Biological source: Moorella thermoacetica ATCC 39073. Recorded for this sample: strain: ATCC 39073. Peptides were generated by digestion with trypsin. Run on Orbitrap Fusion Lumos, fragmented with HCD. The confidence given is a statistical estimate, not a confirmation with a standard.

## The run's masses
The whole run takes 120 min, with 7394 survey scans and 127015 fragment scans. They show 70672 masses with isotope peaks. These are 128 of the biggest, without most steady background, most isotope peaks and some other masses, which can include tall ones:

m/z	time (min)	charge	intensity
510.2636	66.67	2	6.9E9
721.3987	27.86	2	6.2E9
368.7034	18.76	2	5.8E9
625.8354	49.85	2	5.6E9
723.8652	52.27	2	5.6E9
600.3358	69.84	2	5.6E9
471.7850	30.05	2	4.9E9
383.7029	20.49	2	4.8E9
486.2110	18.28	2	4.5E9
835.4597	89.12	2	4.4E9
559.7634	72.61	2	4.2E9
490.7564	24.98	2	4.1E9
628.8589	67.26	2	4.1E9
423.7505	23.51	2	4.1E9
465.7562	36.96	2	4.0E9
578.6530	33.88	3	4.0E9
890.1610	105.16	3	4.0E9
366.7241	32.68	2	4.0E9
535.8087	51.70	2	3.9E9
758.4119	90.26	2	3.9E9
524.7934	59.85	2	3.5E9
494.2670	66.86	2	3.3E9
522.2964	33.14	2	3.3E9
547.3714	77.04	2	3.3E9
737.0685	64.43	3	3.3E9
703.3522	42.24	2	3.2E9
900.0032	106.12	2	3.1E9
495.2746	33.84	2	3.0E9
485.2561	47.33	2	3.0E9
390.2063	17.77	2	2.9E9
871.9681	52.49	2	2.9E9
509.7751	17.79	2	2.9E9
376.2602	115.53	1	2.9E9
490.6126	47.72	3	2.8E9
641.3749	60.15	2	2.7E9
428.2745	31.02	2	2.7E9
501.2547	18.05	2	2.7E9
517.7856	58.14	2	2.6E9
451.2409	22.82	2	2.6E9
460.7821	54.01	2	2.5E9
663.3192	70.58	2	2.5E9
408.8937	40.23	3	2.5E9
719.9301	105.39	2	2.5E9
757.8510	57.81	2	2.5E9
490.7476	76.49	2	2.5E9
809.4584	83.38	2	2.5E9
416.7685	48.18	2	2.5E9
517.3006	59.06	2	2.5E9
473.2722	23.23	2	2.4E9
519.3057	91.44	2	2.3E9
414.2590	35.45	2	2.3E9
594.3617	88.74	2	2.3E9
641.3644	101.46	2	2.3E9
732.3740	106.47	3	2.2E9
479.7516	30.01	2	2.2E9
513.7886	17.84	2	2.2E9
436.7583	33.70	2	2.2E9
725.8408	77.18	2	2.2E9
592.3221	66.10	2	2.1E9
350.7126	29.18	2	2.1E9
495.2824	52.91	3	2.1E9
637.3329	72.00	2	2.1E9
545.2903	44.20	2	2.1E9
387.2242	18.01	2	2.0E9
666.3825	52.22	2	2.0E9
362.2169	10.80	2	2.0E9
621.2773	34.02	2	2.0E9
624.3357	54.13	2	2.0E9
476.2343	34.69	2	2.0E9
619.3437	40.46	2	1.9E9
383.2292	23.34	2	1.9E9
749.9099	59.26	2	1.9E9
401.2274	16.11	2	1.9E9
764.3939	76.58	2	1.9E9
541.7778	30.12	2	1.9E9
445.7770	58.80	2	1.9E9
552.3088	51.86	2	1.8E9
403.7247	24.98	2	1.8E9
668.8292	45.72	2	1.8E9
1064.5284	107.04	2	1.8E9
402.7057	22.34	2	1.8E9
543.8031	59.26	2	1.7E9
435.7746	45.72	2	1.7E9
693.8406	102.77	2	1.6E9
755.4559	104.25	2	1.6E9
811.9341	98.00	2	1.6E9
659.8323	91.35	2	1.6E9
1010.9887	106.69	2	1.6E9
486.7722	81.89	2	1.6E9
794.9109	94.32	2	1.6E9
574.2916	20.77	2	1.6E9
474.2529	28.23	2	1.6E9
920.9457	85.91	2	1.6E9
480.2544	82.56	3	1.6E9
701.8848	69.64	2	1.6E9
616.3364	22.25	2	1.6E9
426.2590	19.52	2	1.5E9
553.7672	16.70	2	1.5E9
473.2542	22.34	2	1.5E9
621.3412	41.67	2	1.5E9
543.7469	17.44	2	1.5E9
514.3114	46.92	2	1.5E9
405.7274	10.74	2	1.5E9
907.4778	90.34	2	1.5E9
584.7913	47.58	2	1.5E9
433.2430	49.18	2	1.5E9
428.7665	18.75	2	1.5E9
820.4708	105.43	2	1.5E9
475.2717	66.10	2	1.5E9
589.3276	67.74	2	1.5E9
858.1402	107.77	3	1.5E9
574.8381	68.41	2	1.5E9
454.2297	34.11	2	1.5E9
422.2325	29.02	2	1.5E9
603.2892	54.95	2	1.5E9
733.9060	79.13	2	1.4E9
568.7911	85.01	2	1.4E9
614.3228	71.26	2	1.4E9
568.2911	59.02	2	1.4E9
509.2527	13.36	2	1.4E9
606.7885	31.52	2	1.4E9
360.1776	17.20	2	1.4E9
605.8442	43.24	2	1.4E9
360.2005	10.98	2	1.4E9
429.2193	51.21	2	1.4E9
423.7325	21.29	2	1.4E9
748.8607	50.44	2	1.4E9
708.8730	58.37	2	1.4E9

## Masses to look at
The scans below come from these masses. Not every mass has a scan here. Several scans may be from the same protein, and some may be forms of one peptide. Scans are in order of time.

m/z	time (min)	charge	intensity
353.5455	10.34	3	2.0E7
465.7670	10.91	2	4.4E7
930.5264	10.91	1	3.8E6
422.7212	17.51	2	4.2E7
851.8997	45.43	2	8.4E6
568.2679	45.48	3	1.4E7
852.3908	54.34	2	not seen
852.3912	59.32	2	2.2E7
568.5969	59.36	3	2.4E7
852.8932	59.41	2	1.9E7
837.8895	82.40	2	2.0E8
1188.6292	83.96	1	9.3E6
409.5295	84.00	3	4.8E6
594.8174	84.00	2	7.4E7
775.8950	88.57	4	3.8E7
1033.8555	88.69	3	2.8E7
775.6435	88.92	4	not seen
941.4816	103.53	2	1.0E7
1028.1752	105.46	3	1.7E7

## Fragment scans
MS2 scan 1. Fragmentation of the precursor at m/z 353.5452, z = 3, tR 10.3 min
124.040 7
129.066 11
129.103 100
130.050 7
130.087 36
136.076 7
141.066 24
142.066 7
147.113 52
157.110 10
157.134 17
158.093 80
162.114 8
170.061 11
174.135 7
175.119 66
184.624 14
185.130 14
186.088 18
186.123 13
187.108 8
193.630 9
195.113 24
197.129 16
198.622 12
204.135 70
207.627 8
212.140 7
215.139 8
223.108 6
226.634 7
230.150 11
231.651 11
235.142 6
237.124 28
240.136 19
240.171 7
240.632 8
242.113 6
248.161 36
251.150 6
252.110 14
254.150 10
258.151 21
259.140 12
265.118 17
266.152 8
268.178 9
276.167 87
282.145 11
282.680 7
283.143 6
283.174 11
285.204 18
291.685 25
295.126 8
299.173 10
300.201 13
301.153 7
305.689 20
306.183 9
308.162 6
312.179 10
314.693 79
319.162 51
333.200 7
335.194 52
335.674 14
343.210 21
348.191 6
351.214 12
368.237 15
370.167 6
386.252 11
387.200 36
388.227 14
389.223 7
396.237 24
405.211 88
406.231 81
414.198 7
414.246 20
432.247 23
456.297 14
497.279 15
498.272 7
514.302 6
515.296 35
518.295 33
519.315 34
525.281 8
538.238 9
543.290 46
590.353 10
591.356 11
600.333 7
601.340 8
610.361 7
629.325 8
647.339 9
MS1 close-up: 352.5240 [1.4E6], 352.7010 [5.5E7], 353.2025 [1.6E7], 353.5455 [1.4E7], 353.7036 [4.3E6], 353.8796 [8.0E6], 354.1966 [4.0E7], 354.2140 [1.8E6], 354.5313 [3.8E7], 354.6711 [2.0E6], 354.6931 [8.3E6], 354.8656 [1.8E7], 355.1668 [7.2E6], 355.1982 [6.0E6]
Assignment: KKQEIIDGK [0.95]
Marked peaks:
b2++ 129.103
y2+ 204.135
y1+ 147.113
y3+ 319.162
y1-NH3+ 130.087
y4+ 432.247
b4-NH3+ 497.279
y2-H2O+ 186.123
y2-NH3+ 187.108
b5-NH3+ 610.361
y3-H2O+ 301.153
b2-NH3+ 240.171
b4+ 514.302
Apparently also in the isolation window: RKEEIETR, charge 3, m/z 354.20; its peaks: y1+ 175.119, y2+ 276.167, b2+ 285.204, y3+ 405.211, b3+ 414.246, y4+ 518.295, b4+ 543.290, y5+ 647.339

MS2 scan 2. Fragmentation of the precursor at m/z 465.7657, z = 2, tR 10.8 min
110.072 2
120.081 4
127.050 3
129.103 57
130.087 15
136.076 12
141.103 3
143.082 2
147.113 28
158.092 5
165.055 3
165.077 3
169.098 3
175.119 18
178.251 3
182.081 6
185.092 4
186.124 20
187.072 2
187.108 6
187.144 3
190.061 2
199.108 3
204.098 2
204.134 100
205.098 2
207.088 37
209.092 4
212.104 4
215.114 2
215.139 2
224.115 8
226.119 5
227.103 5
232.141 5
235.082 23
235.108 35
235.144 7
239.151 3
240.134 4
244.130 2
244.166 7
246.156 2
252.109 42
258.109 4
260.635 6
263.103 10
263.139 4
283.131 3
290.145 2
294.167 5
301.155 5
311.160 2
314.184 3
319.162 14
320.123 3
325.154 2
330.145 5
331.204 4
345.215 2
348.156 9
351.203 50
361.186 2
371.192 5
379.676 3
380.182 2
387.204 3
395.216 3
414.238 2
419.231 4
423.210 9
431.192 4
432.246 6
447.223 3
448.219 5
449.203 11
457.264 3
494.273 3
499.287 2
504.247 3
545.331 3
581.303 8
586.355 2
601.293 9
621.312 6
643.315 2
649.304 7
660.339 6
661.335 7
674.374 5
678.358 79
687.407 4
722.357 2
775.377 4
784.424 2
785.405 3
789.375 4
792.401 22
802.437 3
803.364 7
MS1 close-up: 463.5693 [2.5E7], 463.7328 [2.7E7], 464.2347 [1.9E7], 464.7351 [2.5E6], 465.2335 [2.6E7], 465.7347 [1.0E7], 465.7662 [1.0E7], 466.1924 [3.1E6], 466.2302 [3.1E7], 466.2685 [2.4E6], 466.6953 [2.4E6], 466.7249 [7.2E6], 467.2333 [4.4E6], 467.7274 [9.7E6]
Relative to scan 1, the neutral mass is about 128.10 Da lighter. The peaks in common include scan 1's y1+, y2+, y3+ and y4+.
Assignment: KQEIIDGK [0.99]
Marked peaks:
y2+ 204.134
y1-H2O+ 129.103
y1+ 147.113
y2-H2O+ 186.124
y1-NH3+ 130.087
y3+ 319.162
y4+ 432.246
y2-NH3+ 187.108
y6+ 674.374
internal QEI 371.192
b2-NH3+ 240.134
y7+ 802.437
y7-NH3+ 785.405
b2-H2O+ 239.151
y5+ 545.331
b4+ 499.287
b7+ 784.424
y4-H2O+ 414.238

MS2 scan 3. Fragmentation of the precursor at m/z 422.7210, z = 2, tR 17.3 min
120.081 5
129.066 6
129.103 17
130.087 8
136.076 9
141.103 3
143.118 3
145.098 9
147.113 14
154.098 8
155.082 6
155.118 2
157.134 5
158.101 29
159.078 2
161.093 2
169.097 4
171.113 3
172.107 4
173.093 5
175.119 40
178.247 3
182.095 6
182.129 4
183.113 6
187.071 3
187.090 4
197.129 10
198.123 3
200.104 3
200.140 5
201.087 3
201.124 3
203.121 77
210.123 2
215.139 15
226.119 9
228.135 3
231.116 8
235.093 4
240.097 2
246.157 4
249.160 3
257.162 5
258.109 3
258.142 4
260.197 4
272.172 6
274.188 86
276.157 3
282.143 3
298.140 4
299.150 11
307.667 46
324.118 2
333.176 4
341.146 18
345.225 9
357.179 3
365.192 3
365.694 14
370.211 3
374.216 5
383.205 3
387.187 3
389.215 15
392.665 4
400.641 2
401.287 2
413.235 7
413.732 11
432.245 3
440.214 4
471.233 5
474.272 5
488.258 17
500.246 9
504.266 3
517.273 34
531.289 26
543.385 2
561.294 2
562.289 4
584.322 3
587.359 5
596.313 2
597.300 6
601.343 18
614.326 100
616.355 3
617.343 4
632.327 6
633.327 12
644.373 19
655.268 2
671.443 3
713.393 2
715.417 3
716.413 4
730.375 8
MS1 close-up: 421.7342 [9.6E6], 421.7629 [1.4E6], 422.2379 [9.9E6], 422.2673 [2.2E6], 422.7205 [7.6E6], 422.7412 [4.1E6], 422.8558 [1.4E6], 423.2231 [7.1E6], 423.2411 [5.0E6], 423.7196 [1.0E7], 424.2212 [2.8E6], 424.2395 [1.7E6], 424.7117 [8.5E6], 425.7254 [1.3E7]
Assignment: MVPQDVR [0.99]
Marked peaks:
y5+ 614.326
y2+ 274.188
a2+ 203.121
y5++ 307.667
y1+ 175.119
y4+ 517.273
internal PQD 341.146
y3+ 389.215
y5-NH3++ 299.150
internal VP 197.129
internal PQ 226.119
y4-NH3+ 500.246
b2+ 231.116
y5-NH3+ 597.300
y2-NH3+ 257.162
internal VPQD 440.214
internal PQ-CO 198.123
y6+ 713.393
y5-H2O+ 596.313

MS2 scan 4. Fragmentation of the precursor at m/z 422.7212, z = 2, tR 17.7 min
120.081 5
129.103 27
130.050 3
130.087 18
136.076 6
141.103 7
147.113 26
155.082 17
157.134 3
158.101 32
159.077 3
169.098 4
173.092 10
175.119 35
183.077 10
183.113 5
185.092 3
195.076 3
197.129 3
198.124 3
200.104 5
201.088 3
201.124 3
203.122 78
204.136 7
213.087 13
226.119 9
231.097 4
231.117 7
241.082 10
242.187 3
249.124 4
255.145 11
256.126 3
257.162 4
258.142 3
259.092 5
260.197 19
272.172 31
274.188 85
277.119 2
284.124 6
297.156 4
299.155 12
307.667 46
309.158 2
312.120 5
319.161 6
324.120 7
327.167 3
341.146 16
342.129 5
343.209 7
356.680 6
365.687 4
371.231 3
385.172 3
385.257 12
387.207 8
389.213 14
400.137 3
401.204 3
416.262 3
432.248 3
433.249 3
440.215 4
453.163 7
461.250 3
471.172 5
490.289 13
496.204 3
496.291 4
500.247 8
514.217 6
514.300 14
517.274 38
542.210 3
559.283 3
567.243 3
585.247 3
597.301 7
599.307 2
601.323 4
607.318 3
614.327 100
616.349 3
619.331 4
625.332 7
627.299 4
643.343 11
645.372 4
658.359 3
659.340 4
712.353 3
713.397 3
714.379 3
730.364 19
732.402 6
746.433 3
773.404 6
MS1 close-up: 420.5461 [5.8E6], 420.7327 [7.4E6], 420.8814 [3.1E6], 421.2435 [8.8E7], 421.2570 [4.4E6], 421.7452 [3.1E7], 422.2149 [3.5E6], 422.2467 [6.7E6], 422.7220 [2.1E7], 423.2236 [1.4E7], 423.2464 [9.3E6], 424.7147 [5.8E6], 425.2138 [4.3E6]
The same precursor as scan 3 and at about the same time. Shared peaks include that scan's b2+, y1+, y2+, y3+, y4+, y5+, y5++ and y6+.
Assignment: MVPQDVR [0.99]
Marked peaks:
y5+ 614.327
y2+ 274.188
a2+ 203.122
y5++ 307.667
y4+ 517.274
y1+ 175.119
internal PQD 341.146
y3+ 389.213
y5-NH3++ 299.155
internal PQ 226.119
y4-NH3+ 500.247
b2+ 231.117
y5-NH3+ 597.301
internal VPQD 440.215
y2-NH3+ 257.162
internal PQ-CO 198.124
y6+ 713.397
internal VP 197.129
Apparently also in the isolation window: EAEEIPR, charge 2, m/z 422.21; its peaks: b2+ 201.088, y2+ 272.172, y3+ 385.257, y4+ 514.300, y5+ 643.343, y6+ 714.379

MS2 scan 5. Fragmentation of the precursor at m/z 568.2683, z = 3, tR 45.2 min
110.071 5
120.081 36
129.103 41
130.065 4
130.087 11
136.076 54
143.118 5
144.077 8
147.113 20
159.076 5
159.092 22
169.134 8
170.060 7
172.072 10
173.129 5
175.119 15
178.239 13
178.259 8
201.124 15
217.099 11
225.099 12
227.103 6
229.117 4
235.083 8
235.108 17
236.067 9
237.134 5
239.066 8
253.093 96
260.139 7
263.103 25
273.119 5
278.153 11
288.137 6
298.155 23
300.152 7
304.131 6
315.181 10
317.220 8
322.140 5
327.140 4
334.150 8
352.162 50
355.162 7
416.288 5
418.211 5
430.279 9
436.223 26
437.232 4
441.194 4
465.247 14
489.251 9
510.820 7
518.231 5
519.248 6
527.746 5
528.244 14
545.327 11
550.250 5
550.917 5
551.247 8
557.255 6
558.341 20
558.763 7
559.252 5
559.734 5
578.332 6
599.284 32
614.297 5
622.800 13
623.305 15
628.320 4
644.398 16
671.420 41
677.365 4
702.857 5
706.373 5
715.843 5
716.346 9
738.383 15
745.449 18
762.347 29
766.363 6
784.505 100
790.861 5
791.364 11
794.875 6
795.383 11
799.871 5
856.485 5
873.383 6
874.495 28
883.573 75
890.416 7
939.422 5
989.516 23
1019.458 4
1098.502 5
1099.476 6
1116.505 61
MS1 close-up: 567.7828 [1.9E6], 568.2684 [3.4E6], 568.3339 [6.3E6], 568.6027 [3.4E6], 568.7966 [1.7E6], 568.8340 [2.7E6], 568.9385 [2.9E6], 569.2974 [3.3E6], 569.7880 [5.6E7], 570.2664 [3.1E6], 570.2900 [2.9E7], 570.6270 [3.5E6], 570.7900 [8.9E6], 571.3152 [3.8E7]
Assignment: NGTWKPEQYYGTMK [0.99]
Marked peaks:
y9+ 1116.505
immonium Y 136.076
y1-H2O+ 129.103
y5+ 599.284
y6+ 762.347
y4+ 436.223
immonium W 159.092
y1+ 147.113
y10++ isotope 623.305
y10++ 622.800
b7-H2O+ 795.383
y2+ 278.153
y1-NH3+ 130.087
b2+ 172.072
a2+ 144.077
y7+ 890.416
y9++ 558.763
y5++ 300.152
internal PEQ 355.162
internal YGT-H2O 304.131
y13++ 794.875
y7-NH3+ 873.383
y9-NH3+ 1099.476
y12++ 766.363
y11++ 715.843
y9-H2O+ 1098.502
y10-NH3++ 614.297
y9-NH3++ 550.250
y4-H2O+ 418.211
internal YGT 322.140
b3+ 273.119
b4-H2O+ 441.194
y8+ 1019.458
Apparently also in the isolation window: DHVLLQAIAR, charge 2, m/z 568.33; its peaks: y1+ 175.119, b2+ 253.093, b3+ 352.162, y4+ 430.279, b4+ 465.247, b5+ 578.332, y6+ 671.420, y7+ 784.505, y8+ 883.573

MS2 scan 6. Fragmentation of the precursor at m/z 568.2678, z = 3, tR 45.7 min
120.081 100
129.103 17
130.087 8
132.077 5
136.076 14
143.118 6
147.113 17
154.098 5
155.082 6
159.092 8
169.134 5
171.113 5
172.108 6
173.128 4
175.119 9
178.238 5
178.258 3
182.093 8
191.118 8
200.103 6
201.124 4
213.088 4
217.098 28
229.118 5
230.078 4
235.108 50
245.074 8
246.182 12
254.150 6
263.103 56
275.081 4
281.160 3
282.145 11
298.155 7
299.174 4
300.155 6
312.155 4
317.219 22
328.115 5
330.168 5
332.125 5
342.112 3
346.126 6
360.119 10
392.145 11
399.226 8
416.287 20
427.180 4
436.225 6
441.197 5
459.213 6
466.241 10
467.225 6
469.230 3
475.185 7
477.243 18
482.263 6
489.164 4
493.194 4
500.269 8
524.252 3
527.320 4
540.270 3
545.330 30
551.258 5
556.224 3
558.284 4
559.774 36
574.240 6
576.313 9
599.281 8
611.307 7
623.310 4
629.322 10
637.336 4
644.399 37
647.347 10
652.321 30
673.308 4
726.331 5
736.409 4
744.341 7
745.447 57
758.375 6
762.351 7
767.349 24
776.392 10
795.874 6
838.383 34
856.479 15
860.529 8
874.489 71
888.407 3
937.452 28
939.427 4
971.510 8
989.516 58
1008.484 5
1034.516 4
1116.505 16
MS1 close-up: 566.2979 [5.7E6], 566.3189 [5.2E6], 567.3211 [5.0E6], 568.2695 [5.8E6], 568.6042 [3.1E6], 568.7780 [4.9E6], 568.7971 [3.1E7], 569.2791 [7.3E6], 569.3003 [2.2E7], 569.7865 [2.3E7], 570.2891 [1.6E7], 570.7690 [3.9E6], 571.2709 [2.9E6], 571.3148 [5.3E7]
The same precursor as scan 5 and at about the same time. Recurring here: scan 5's y1+, y4+, y6+ and y9+.
Assignment: NGTWKPEQYYGTMK [0.90]
Marked peaks:
y1-H2O+ 129.103
y1+ 147.113
y9+ 1116.505
immonium Y 136.076
y1-NH3+ 130.087
immonium W 159.092
y6+ 762.351
y6-H2O+ 744.341
y4+ 436.225
Apparently also in the isolation window: FDETVEVAVK, charge 2, m/z 568.80; its peaks: y2+ 246.182, b2+ 263.103, y3+ 317.219, b3+ 392.145, y4+ 416.287, b4+ 493.194, y5+ 545.330, y6+ 644.399, y7+ 745.447, y8+ 874.489, y9+ 989.516

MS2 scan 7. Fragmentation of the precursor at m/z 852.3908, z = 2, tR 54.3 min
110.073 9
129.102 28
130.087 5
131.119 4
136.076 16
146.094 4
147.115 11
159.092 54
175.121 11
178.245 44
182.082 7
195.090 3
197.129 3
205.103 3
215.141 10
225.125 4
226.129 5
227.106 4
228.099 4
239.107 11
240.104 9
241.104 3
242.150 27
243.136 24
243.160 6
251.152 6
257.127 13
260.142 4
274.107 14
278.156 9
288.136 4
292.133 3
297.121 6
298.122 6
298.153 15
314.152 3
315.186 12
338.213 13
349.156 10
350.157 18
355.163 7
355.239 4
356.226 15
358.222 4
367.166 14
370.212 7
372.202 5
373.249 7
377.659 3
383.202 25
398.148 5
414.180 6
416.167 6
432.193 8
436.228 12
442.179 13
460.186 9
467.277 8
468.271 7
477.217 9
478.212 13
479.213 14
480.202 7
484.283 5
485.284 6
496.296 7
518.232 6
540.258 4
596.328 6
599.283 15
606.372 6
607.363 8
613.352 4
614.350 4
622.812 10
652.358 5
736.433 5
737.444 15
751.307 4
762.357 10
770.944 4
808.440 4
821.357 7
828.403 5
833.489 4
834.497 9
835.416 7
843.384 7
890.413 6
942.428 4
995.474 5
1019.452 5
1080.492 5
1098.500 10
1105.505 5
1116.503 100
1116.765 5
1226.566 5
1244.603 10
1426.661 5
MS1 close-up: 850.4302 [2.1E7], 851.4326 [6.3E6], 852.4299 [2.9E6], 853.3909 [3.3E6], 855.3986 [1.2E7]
Relative to scan 5, the neutral mass is about 0.98 Da heavier. Recurring here: scan 5's y2+, y4+, y5+, y6+, y7+, y8+, y9+ and y10++. Moved by the same mass: scan 5's b3+ to 274.107.
Assignment: N(+0.98)GTWKPEQYYGTMK [0.98]
Marked peaks:
y9+ 1116.503
immonium W 159.092
y1-H2O+ 129.102
immonium Y 136.076
y5+ 599.283
b3+ 274.107
b4-H2O+ 442.179
y4+ 436.228
y1+ 147.115
y10++ 622.812
y9-H2O+ 1098.500
y10+ 1244.603
y6+ 762.357
y2+ 278.156
b4+ 460.186
a4+ 432.193
parent-H2O++ 843.384
internal PEQ 355.163
y7+ 890.413
internal PEQY 518.232
y8+ 1019.452
b12+ 1426.661
y1-NH3+ 130.087
y10-H2O+ 1226.566
b9+ 1105.505
b8+ 942.428

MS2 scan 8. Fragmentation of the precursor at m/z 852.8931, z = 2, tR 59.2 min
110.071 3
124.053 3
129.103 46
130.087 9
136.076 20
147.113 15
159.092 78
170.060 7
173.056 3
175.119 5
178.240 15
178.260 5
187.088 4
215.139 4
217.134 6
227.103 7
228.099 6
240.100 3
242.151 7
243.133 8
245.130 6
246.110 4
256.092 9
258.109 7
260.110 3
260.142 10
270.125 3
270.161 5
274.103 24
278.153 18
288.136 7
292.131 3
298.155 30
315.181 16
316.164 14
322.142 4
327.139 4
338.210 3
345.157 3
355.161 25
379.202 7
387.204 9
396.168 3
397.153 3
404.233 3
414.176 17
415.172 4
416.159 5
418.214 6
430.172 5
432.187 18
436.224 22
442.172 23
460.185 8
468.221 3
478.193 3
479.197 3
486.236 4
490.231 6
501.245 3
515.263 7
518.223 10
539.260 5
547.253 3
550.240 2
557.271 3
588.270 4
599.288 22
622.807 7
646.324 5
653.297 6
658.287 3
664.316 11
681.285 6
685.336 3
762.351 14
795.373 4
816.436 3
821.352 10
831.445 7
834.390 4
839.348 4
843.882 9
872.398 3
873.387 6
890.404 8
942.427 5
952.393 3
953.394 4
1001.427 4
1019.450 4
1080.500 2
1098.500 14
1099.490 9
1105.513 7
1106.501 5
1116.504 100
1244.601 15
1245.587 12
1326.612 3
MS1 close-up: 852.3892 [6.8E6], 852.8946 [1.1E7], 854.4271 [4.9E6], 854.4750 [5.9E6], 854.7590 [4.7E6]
Assignment: N(+0.98)GTWKPEQYYGTMK as its M+1 isotope [0.90]
Marked peaks:
y9+ 1116.504
immonium W 159.092
y1-H2O+ 129.103
internal PEQ 355.161
b3+ 274.103
b4-H2O+ 442.172
y4+ 436.224
y5+ 599.288
immonium Y 136.076
a4+ 432.187
y2+ 278.153
internal WK 315.181
y10+ 1244.601
y1+ 147.113
y9-H2O+ 1098.500
y6+ 762.351
internal PEQY 518.223
y2-H2O+ 260.142
y9-NH3+ 1099.490
y1-NH3+ 130.087
parent-NH3++ 843.882
b3-H2O+ 256.092
y7+ 890.404
b4+ 460.185
internal PE 227.103
internal EQ 258.109
y10++ 622.807
b9+ 1105.513
internal TW 288.136
y3+ 379.202
internal PEQYY 681.285
y4-H2O+ 418.214
y7-NH3+ 873.387
b8+ 942.427
a3+ 246.110
internal YGT 322.142
y8+ 1019.450
y8-H2O+ 1001.427
b5+ 588.270
y7-H2O+ 872.398
b2+ 173.056
b6+ 685.336
internal GTW 345.157
internal QY 292.131
internal EQ-H2O 240.100
internal TW-H2O 270.125
y9-NH3++ 550.240

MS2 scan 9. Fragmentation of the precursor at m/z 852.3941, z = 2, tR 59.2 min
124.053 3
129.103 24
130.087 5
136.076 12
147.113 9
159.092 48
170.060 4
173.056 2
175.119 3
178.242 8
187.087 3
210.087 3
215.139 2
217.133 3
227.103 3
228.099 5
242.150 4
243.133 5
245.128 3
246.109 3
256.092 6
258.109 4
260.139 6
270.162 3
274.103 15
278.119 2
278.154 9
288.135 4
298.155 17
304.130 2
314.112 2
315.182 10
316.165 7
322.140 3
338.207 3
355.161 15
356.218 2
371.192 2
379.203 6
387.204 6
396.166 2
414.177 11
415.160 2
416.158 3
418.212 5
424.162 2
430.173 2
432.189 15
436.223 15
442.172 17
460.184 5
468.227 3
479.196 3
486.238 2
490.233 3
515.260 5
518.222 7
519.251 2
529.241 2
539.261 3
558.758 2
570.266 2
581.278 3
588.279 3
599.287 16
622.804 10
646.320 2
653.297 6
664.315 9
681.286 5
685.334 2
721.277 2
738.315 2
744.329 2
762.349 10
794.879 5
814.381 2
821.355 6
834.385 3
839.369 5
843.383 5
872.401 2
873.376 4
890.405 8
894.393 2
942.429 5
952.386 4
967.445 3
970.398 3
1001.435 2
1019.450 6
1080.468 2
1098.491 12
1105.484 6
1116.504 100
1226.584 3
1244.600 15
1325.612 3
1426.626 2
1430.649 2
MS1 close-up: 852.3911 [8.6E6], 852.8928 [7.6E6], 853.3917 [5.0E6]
Same precursor as scan 7, but 5 min later. The peaks in common include scan 7's y4+, y5+, y6+, y7+, y8+, y9+, y10+ and y10++.
Assignment: N(+0.98)GTWKPEQYYGTMK [0.99]
Marked peaks:
y9+ 1116.504
immonium W 159.092
y1-H2O+ 129.103
b4-H2O+ 442.172
y5+ 599.287
b3+ 274.103
internal PEQ 355.161
y10+ 1244.600
a4+ 432.189
y4+ 436.223
y9-H2O+ 1098.491
immonium Y 136.076
y10++ 622.804
y6+ 762.349
internal WK 315.182
y2+ 278.154
y1+ 147.113
y7+ 890.405
internal PEQY 518.222
internal TW-CO 260.139
y3+ 379.203
b9+ 1105.484
b3-H2O+ 256.092
y8+ 1019.450
b8+ 942.429
y13++ 794.879
internal PEQYY 681.286
y4-H2O+ 418.212
b4+ 460.184
y1-NH3+ 130.087
parent-H2O++ 843.383
internal EQ 258.109
internal TW 288.135
y7-NH3+ 873.376
y5-H2O+ 581.278
internal PE 227.103
a3+ 246.109
internal YGT 322.140
y10-H2O+ 1226.584
b5+ 588.279
y6-H2O+ 744.329
b6+ 685.334
y8-H2O+ 1001.435
internal PEQYYG 738.315
b2+ 173.056
y9++ 558.758
b12+ 1426.626
b5-H2O+ 570.266
y7-H2O+ 872.401
b7+ 814.381
internal YGT-H2O 304.130

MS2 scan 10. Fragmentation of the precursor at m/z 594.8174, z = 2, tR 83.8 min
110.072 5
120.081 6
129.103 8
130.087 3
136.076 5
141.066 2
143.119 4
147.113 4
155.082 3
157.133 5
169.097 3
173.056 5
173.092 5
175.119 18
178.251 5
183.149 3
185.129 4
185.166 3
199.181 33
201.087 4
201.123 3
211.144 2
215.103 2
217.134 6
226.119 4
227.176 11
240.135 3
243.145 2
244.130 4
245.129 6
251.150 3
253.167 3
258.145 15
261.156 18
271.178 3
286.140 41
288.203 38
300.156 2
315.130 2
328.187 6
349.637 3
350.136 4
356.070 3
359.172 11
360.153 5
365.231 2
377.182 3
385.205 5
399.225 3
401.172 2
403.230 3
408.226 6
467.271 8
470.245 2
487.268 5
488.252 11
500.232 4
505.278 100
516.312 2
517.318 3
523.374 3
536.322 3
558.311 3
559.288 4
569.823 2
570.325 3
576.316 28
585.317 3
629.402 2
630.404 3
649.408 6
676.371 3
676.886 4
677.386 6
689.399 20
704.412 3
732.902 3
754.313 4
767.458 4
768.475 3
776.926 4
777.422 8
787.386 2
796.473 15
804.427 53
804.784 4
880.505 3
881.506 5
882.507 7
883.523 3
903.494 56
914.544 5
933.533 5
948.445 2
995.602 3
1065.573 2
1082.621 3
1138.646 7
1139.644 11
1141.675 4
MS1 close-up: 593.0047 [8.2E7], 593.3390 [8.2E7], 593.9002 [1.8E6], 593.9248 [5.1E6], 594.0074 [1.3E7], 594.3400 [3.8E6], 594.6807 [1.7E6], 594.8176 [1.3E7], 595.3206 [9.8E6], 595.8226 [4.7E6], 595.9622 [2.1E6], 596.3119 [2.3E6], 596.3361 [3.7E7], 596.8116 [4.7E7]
Assignment: DGIVDLAPFNK [0.99]
Marked peaks:
y4+ 505.278
y8+ 903.494
y7+ 804.427
b3+ 286.140
y5+ 576.316
y6+ 689.399
y2+ 261.156
a3+ 258.145
internal PFN 359.172
y4-NH3+ 488.252
y1-H2O+ 129.103
immonium F 120.081
internal IVD 328.187
internal PF 245.129
internal PF-CO 217.134
y3+ 408.226
y4-H2O+ 487.268
b2+ 173.056
b4+ 385.205
internal LA-CO 157.133
y2-NH3+ 244.130
y1+ 147.113
internal LA 185.129
b5+ 500.232
y5-NH3+ 559.288
y1-NH3+ 130.087
internal AP 169.097
internal VDLA 399.225
internal VD 215.103
y2-H2O+ 243.145
internal DLA 300.156

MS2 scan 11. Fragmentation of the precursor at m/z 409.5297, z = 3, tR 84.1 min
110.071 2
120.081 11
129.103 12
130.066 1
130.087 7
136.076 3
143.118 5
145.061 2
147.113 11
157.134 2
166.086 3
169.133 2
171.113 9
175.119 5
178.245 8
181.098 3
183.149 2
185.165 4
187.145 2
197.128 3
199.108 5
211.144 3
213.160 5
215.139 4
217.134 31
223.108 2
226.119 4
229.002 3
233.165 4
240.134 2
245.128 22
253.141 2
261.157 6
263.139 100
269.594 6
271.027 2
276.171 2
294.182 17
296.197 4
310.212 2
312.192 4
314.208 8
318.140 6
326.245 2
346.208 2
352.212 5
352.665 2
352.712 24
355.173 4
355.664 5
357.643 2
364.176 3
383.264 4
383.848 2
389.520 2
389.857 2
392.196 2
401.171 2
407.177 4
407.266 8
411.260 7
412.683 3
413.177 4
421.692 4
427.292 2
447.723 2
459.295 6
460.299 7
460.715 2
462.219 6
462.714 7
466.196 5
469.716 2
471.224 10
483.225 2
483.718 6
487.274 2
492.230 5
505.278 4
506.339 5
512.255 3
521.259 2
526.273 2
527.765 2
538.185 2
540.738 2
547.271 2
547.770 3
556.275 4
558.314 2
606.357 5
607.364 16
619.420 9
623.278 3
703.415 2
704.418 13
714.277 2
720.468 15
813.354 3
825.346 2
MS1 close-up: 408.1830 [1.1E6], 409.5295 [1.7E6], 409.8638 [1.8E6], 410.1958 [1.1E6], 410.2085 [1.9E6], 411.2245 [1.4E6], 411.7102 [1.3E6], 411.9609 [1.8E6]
Compared with scan 10, this peptide measures about 37.95 Da heavier. The peaks in common include scan 10's y1+, y2+ and y4+. Moved by the same mass: that scan's b5+ to 538.185.
Assignment: DGIVDLAPFNK + a calcium ion in place of two protons (+37.947 Da) (site open) [0.90]
Marked peaks:
y1-H2O+ 129.103
immonium F 120.081
y1+ 147.113
y8++ 471.224
y1-NH3+ 130.087
y8-NH3++ 462.714
y2+ 261.157
y8-H2O++ 462.219
y7-NH3++ 413.177
y10++ 556.275
y7++ 421.692
y4+ 505.278
y10-NH3++ 547.770
y7-H2O++ 412.683
y9++ 527.765
b5+ 538.185
y4++ 253.141
a2+ 145.061
y7-NH3+ 825.346
y10-H2O++ 547.271

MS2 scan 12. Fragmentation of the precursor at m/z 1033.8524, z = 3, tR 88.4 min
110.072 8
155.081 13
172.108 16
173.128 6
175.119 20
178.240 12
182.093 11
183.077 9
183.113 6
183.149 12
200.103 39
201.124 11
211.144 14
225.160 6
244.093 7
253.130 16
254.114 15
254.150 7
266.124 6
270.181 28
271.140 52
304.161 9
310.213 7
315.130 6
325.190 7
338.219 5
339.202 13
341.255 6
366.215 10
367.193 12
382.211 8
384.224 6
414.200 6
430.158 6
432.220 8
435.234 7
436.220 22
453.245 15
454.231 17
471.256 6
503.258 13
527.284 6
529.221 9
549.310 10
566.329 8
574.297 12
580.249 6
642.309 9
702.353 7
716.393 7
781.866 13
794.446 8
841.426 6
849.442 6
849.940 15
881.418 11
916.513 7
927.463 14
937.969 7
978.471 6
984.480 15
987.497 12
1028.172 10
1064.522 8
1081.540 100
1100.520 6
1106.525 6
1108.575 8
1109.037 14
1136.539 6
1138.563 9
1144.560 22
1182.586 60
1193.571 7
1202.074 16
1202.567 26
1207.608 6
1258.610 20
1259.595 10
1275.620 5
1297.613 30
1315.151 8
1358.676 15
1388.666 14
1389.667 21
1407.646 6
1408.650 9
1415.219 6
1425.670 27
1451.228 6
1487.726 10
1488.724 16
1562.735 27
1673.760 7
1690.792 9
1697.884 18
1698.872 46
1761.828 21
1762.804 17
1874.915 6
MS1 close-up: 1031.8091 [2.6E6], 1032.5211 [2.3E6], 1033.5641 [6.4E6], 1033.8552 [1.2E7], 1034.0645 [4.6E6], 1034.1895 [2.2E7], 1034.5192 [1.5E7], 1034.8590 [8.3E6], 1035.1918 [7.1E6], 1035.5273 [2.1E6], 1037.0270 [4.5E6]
Assignment: QAALSLLDAGADVIAQHQDTPGPQQAAQER [0.99]
Marked peaks:
y10+ 1081.540
y11+ 1182.586
b3+ 271.140
b2+ 200.103
y12+ 1297.613
y14+ 1562.735
y13+ 1425.670
y23++ isotope 1202.567
y22++ 1144.560
y16+ 1761.828
y1+ 175.119
y24++ 1258.610
b5-NH3+ 454.231
y23++ 1202.074
b3-H2O+ 253.130
a2+ 172.108
b3-NH3+ 254.114
b5-H2O+ 453.245
y26++ 1358.676
y9+ 984.480
y21++ 1109.037
y8+ 927.463
y14++ 781.866
internal PG 155.081
y4+ 503.258
y5+ 574.297
y18++ 987.497
internal LS 201.124
b2-H2O+ 182.093
y16++ 881.418
parent-NH3+++ 1028.172
b4-H2O+ 366.215
y13-NH3+ 1408.650
y2+ 304.161
y15+ 1690.792
b2-NH3+ 183.077
y25++ 1315.151
immonium H 110.072
b6-H2O+ 566.329
b8-H2O+ 794.446
y3+ 432.220
y10-NH3+ 1064.522
y6+ 702.353
internal QD 244.093
y15-NH3+ 1673.760
y17++ 937.969
internal QH 266.124
internal LS-CO 173.128
internal DAGA 315.130
y17+ 1874.915
b4+ 384.224
b5+ 471.256
internal LS-H2O 183.113
y27++ 1415.219
y21-NH3++ 1100.520
Apparently also in the isolation window: LGVVPIVNENDTVAVEEIR, charge 2, m/z 1033.56; its peaks: b3+ 270.181, y6+ 716.393, y8+ 916.513, y12+ 1388.666, y13+ 1487.726

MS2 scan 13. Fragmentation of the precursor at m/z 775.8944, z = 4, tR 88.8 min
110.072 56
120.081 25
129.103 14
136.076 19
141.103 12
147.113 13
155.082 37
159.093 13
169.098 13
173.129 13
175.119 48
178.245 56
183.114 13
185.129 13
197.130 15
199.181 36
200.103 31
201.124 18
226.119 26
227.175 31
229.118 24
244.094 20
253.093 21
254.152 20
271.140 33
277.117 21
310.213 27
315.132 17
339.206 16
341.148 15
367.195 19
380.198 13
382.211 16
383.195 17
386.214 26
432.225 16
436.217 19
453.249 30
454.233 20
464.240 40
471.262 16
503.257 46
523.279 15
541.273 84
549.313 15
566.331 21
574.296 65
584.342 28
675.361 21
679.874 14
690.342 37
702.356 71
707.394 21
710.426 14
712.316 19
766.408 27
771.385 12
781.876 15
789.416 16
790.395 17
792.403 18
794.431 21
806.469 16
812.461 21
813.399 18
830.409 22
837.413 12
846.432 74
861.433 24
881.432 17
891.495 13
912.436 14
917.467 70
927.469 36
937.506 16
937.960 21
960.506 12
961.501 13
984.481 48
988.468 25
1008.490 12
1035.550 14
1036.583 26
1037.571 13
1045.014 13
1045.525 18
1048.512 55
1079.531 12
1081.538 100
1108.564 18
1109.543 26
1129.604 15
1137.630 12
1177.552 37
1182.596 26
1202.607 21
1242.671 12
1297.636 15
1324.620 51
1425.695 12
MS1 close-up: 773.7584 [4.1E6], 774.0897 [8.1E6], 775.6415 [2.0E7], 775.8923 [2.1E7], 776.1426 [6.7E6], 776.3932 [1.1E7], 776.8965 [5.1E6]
Assignment: QAALSLLDAGADVIAQHQDTPGPQQAAQER as its M+1 isotope [0.99]
Marked peaks:
y10+ 1081.538
y10++ 541.273
y6+ 702.356
y5+ 574.296
immonium H 110.072
y9+ 984.481
y1+ 175.119
y4+ 503.257
y8++ 464.240
internal PG 155.082
y8+ 927.469
internal LL-CO 199.181
b3+ 271.140
internal LL 227.175
b2+ 200.103
b5-H2O+ 453.249
b6+ 584.342
b12-NH3+ 1109.543
internal PQ 226.119
y11+ 1182.596
internal LD 229.118
y7+ 830.409
y17++ 937.960
b8-H2O+ 794.431
b8+ 812.461
b6-H2O+ 566.331
b5-NH3+ 454.233
internal QD 244.094
b4-NH3+ 367.195
b12-H2O+ 1108.564
internal LS 201.124
y19++ isotope 1045.525
y7-NH3+ 813.399
internal DAGA 315.132
y16++ 881.432
b5+ 471.262
y3+ 432.225
y14++ 781.876
y12+ 1297.636
internal LS-H2O 183.114
y19++ 1045.014
internal AL 185.129
internal LS-CO 173.129
parent-NH3++++ 771.385
y13+ 1425.695

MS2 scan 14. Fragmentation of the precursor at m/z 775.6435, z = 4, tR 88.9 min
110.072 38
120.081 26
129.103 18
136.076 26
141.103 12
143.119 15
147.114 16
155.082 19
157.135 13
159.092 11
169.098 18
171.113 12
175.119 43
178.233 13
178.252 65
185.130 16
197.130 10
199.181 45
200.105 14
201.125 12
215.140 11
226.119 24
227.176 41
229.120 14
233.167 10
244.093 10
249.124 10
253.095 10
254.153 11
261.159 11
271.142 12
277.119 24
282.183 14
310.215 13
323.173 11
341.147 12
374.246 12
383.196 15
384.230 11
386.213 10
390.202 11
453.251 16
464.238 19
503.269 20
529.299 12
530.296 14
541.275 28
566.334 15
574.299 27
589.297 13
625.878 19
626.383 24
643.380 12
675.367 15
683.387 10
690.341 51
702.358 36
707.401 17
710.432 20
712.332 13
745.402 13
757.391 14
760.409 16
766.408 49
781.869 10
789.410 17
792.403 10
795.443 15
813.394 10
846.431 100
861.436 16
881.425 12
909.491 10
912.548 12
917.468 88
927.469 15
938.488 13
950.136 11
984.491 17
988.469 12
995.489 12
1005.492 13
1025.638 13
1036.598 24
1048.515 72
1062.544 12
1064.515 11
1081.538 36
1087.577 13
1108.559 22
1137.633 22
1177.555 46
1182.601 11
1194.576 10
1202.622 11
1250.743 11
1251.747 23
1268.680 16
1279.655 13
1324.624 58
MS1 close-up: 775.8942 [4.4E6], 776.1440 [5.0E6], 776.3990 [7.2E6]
The same neutral mass as scan 12, at another charge. Recurring here: scan 12's y5+, y6+, y8+, y9+, y10+, y11+, y14++ and y16++.
Assignment: QAALSLLDAGADVIAQHQDTPGPQQAAQER [0.90]
Marked peaks:
y1+ 175.119
immonium H 110.072
y6+ 702.358
y10+ 1081.538
y10++ 541.275
y5+ 574.299
b12-H2O+ 1108.559
y4+ 503.269
y8++ 464.238
y9+ 984.491
b5-H2O+ 453.251
y8+ 927.469
b6-H2O+ 566.334
b8-NH3+ 795.443
b2+ 200.105
b3+ 271.142
y16++ 881.425
b4+ 384.230
y11+ 1182.601
y10-NH3+ 1064.515
y14++ 781.869
y7-NH3+ 813.394
Apparently also in the isolation window: ILFEMAGVSEEVAR, charge 2, m/z 775.89; its peaks: b2+ 227.176, b3+ 374.246, y6+ 690.341, y7+ 789.410, y8+ 846.431, y9+ 917.468, y10+ 1048.515, y11+ 1177.555, y12+ 1324.624

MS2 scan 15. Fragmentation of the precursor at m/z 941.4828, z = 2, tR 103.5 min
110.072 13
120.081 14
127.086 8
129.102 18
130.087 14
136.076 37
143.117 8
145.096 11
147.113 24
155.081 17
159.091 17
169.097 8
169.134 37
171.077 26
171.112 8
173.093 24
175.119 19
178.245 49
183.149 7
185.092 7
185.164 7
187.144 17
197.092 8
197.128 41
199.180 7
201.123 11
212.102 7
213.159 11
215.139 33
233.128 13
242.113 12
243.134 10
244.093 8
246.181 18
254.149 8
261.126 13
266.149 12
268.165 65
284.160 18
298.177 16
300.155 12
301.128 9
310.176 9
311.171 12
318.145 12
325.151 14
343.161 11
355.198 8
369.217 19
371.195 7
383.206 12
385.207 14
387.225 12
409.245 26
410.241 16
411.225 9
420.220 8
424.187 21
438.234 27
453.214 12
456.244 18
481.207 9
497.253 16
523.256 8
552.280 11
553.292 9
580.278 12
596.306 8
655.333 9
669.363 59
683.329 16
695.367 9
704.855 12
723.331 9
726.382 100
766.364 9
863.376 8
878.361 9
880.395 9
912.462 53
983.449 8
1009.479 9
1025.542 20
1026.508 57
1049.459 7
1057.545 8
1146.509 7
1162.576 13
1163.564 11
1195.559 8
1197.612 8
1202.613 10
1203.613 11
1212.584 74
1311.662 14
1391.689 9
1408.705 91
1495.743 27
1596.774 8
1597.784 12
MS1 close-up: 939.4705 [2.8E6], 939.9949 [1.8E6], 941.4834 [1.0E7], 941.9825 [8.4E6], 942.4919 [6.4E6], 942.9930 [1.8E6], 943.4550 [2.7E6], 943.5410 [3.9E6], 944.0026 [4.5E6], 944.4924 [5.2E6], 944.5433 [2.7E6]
Assignment: ATLTSPVWNWGPYYVK [0.99]
Marked peaks:
y6+ 726.382
y11+ 1408.705
y9+ 1212.584
b3-H2O+ 268.165
y5+ 669.363
y8+ 1026.508
y7+ 912.462
internal PV 197.128
immonium Y 136.076
internal PV-CO 169.134
internal TL 215.139
y12+ 1495.743
y3+ 409.245
y1+ 147.113
b2+ 173.093
internal PYY 424.187
b4-H2O+ 369.217
y1-H2O+ 129.102
y2+ 246.181
internal SPV 284.160
b5-H2O+ 456.244
immonium W 159.091
b2-H2O+ 155.081
internal TL-CO 187.144
internal PVWN 497.253
internal PVWNW 683.329
y1-NH3+ 130.087
y10+ 1311.662
internal TSPV 385.207
internal PY 261.126
internal PY-CO 233.128
b4+ 387.225
y11++ 704.855
internal SPV-H2O 266.149
internal PVW 383.206
y13+ isotope 1597.784
internal GPY 318.145
a2+ 145.096
internal WN 301.128
b6-H2O+ 553.292
y8-NH3+ 1009.479
y11-NH3+ 1391.689
internal GPYY 481.207
internal PYYV 523.256
y13+ 1596.774
y9-NH3+ 1195.559
internal SP 185.092

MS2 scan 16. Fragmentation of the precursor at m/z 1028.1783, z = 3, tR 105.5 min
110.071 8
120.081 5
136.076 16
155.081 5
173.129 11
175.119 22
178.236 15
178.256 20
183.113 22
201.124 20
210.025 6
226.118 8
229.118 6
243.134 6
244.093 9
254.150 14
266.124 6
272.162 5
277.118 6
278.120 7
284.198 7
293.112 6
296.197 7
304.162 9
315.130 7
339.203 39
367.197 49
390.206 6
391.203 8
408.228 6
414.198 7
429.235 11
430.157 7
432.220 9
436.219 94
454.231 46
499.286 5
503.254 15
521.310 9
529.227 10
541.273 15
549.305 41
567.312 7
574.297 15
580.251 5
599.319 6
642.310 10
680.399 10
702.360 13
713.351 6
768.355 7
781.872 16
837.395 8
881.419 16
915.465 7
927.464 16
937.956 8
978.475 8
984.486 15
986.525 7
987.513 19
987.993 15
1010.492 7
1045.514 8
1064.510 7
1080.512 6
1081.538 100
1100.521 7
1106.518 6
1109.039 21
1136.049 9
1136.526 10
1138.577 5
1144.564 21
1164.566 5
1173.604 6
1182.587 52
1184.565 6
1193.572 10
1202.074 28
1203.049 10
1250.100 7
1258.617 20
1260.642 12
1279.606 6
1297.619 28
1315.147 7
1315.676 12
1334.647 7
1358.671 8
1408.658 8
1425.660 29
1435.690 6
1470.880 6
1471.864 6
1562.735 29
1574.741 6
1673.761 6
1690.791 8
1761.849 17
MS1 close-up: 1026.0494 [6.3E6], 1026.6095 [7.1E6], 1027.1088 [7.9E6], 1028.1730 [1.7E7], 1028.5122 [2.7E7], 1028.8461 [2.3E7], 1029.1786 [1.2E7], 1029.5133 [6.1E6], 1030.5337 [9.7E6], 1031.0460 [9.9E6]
Against scan 12, the neutral mass is about 17.02 Da lighter. The peaks in common include scan 12's y16++, y17++, y21++, y22++, y23++, y24++, y25++ and y26++. Shifted by that mass: scan 12's b4+ to 367.197, b5+ to 454.231.
Assignment: (-17.03)-QAALSLLDAGADVIAQHQDTPGPQQAAQER [0.99]
Marked peaks:
y10+ 1081.538
b5-H2O+ 436.219
y11+ 1182.587
b4+ 367.197
b5+ 454.231
b6-H2O+ 549.305
a4+ 339.203
y14+ 1562.735
y13+ 1425.660
y12+ 1297.619
y23++ 1202.074
y1+ 175.119
internal LS-H2O 183.113
y22++ 1144.564
y21++ 1109.039
internal LS 201.124
y24++ 1258.617
y16+ 1761.849
y16++ 881.419
y8+ 927.464
y14++ 781.872
y5+ 574.297
y4+ 503.254
y10++ 541.273
y9+ 984.486
internal ALS-H2O 254.150
y6+ 702.360
internal LS-CO 173.129
internal SLLD 429.235
y23-NH3++ 1193.572
b7+ 680.399
y3+ 432.220
internal QD 244.093
y2+ 304.162
y22-NH3++ 1136.049
y15-NH3++ 837.395
y26++ 1358.671
y18-H2O++ 978.475
immonium H 110.071
y13-NH3+ 1408.658
a3+ 226.118
y15+ 1690.791
y17++ 937.956
b6+ 567.312
internal DAGA 315.130
y10-NH3+ 1064.510
y25++ 1315.147
y21-NH3++ 1100.521
internal VIA 284.198
y24-NH3++ 1250.100
y15-NH3+ 1673.761
y13++ 713.351
internal LD 229.118
y12-H2O+ 1279.606
internal QH 266.124
y20++ 1080.512
internal ALS 272.162
y11-H2O+ 1164.566
a2+ 155.081

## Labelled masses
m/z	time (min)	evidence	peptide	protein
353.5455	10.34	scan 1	KKQEIIDGK	Nucleoside-binding protein (Q2RH38)
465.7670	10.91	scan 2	KQEIIDGK	Nucleoside-binding protein (Q2RH38)
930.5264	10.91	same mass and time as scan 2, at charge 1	KQEIIDGK	Nucleoside-binding protein (Q2RH38)
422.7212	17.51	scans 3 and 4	MVPQDVR	Nucleoside-binding protein (Q2RH38)
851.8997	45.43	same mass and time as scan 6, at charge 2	NGTWKPEQYYGTMK	Nucleoside-binding protein (Q2RH38)
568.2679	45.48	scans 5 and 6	NGTWKPEQYYGTMK	Nucleoside-binding protein (Q2RH38)
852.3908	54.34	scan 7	N(+0.98)GTWKPEQYYGTMK	Nucleoside-binding protein (Q2RH38)
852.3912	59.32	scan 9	N(+0.98)GTWKPEQYYGTMK	Nucleoside-binding protein (Q2RH38)
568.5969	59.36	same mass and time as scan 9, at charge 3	N(+0.98)GTWKPEQYYGTMK	Nucleoside-binding protein (Q2RH38)
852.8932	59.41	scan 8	N(+0.98)GTWKPEQYYGTMK as its M+1 isotope	Nucleoside-binding protein (Q2RH38)
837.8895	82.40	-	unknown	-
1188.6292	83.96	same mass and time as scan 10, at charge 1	DGIVDLAPFNK	Nucleoside-binding protein (Q2RH38)
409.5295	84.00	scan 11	DGIVDLAPFNK plus a calcium ion in place of two protons (+37.947 Da), site not determined	Nucleoside-binding protein (Q2RH38)
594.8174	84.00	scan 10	DGIVDLAPFNK	Nucleoside-binding protein (Q2RH38)
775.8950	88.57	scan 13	QAALSLLDAGADVIAQHQDTPGPQQAAQER as its M+1 isotope	Nucleoside-binding protein (Q2RH38)
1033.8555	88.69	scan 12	QAALSLLDAGADVIAQHQDTPGPQQAAQER	Nucleoside-binding protein (Q2RH38)
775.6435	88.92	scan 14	QAALSLLDAGADVIAQHQDTPGPQQAAQER	Nucleoside-binding protein (Q2RH38)
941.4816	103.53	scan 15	ATLTSPVWNWGPYYVK	Nucleoside-binding protein (Q2RH38)
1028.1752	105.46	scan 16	(-17.03)-QAALSLLDAGADVIAQHQDTPGPQQAAQER	Nucleoside-binding protein (Q2RH38)

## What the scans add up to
- Scans 1, 2, 3, 4, 5, 6, 7, 8, 9, 10, 11, 12, 13, 14, 15 and 16: 7 peptides of Nucleoside-binding protein (Moth_1953, Q2RH38). These scans cover residues 215-244, 262-277, 284-315 and 321-329 of its 373 residues.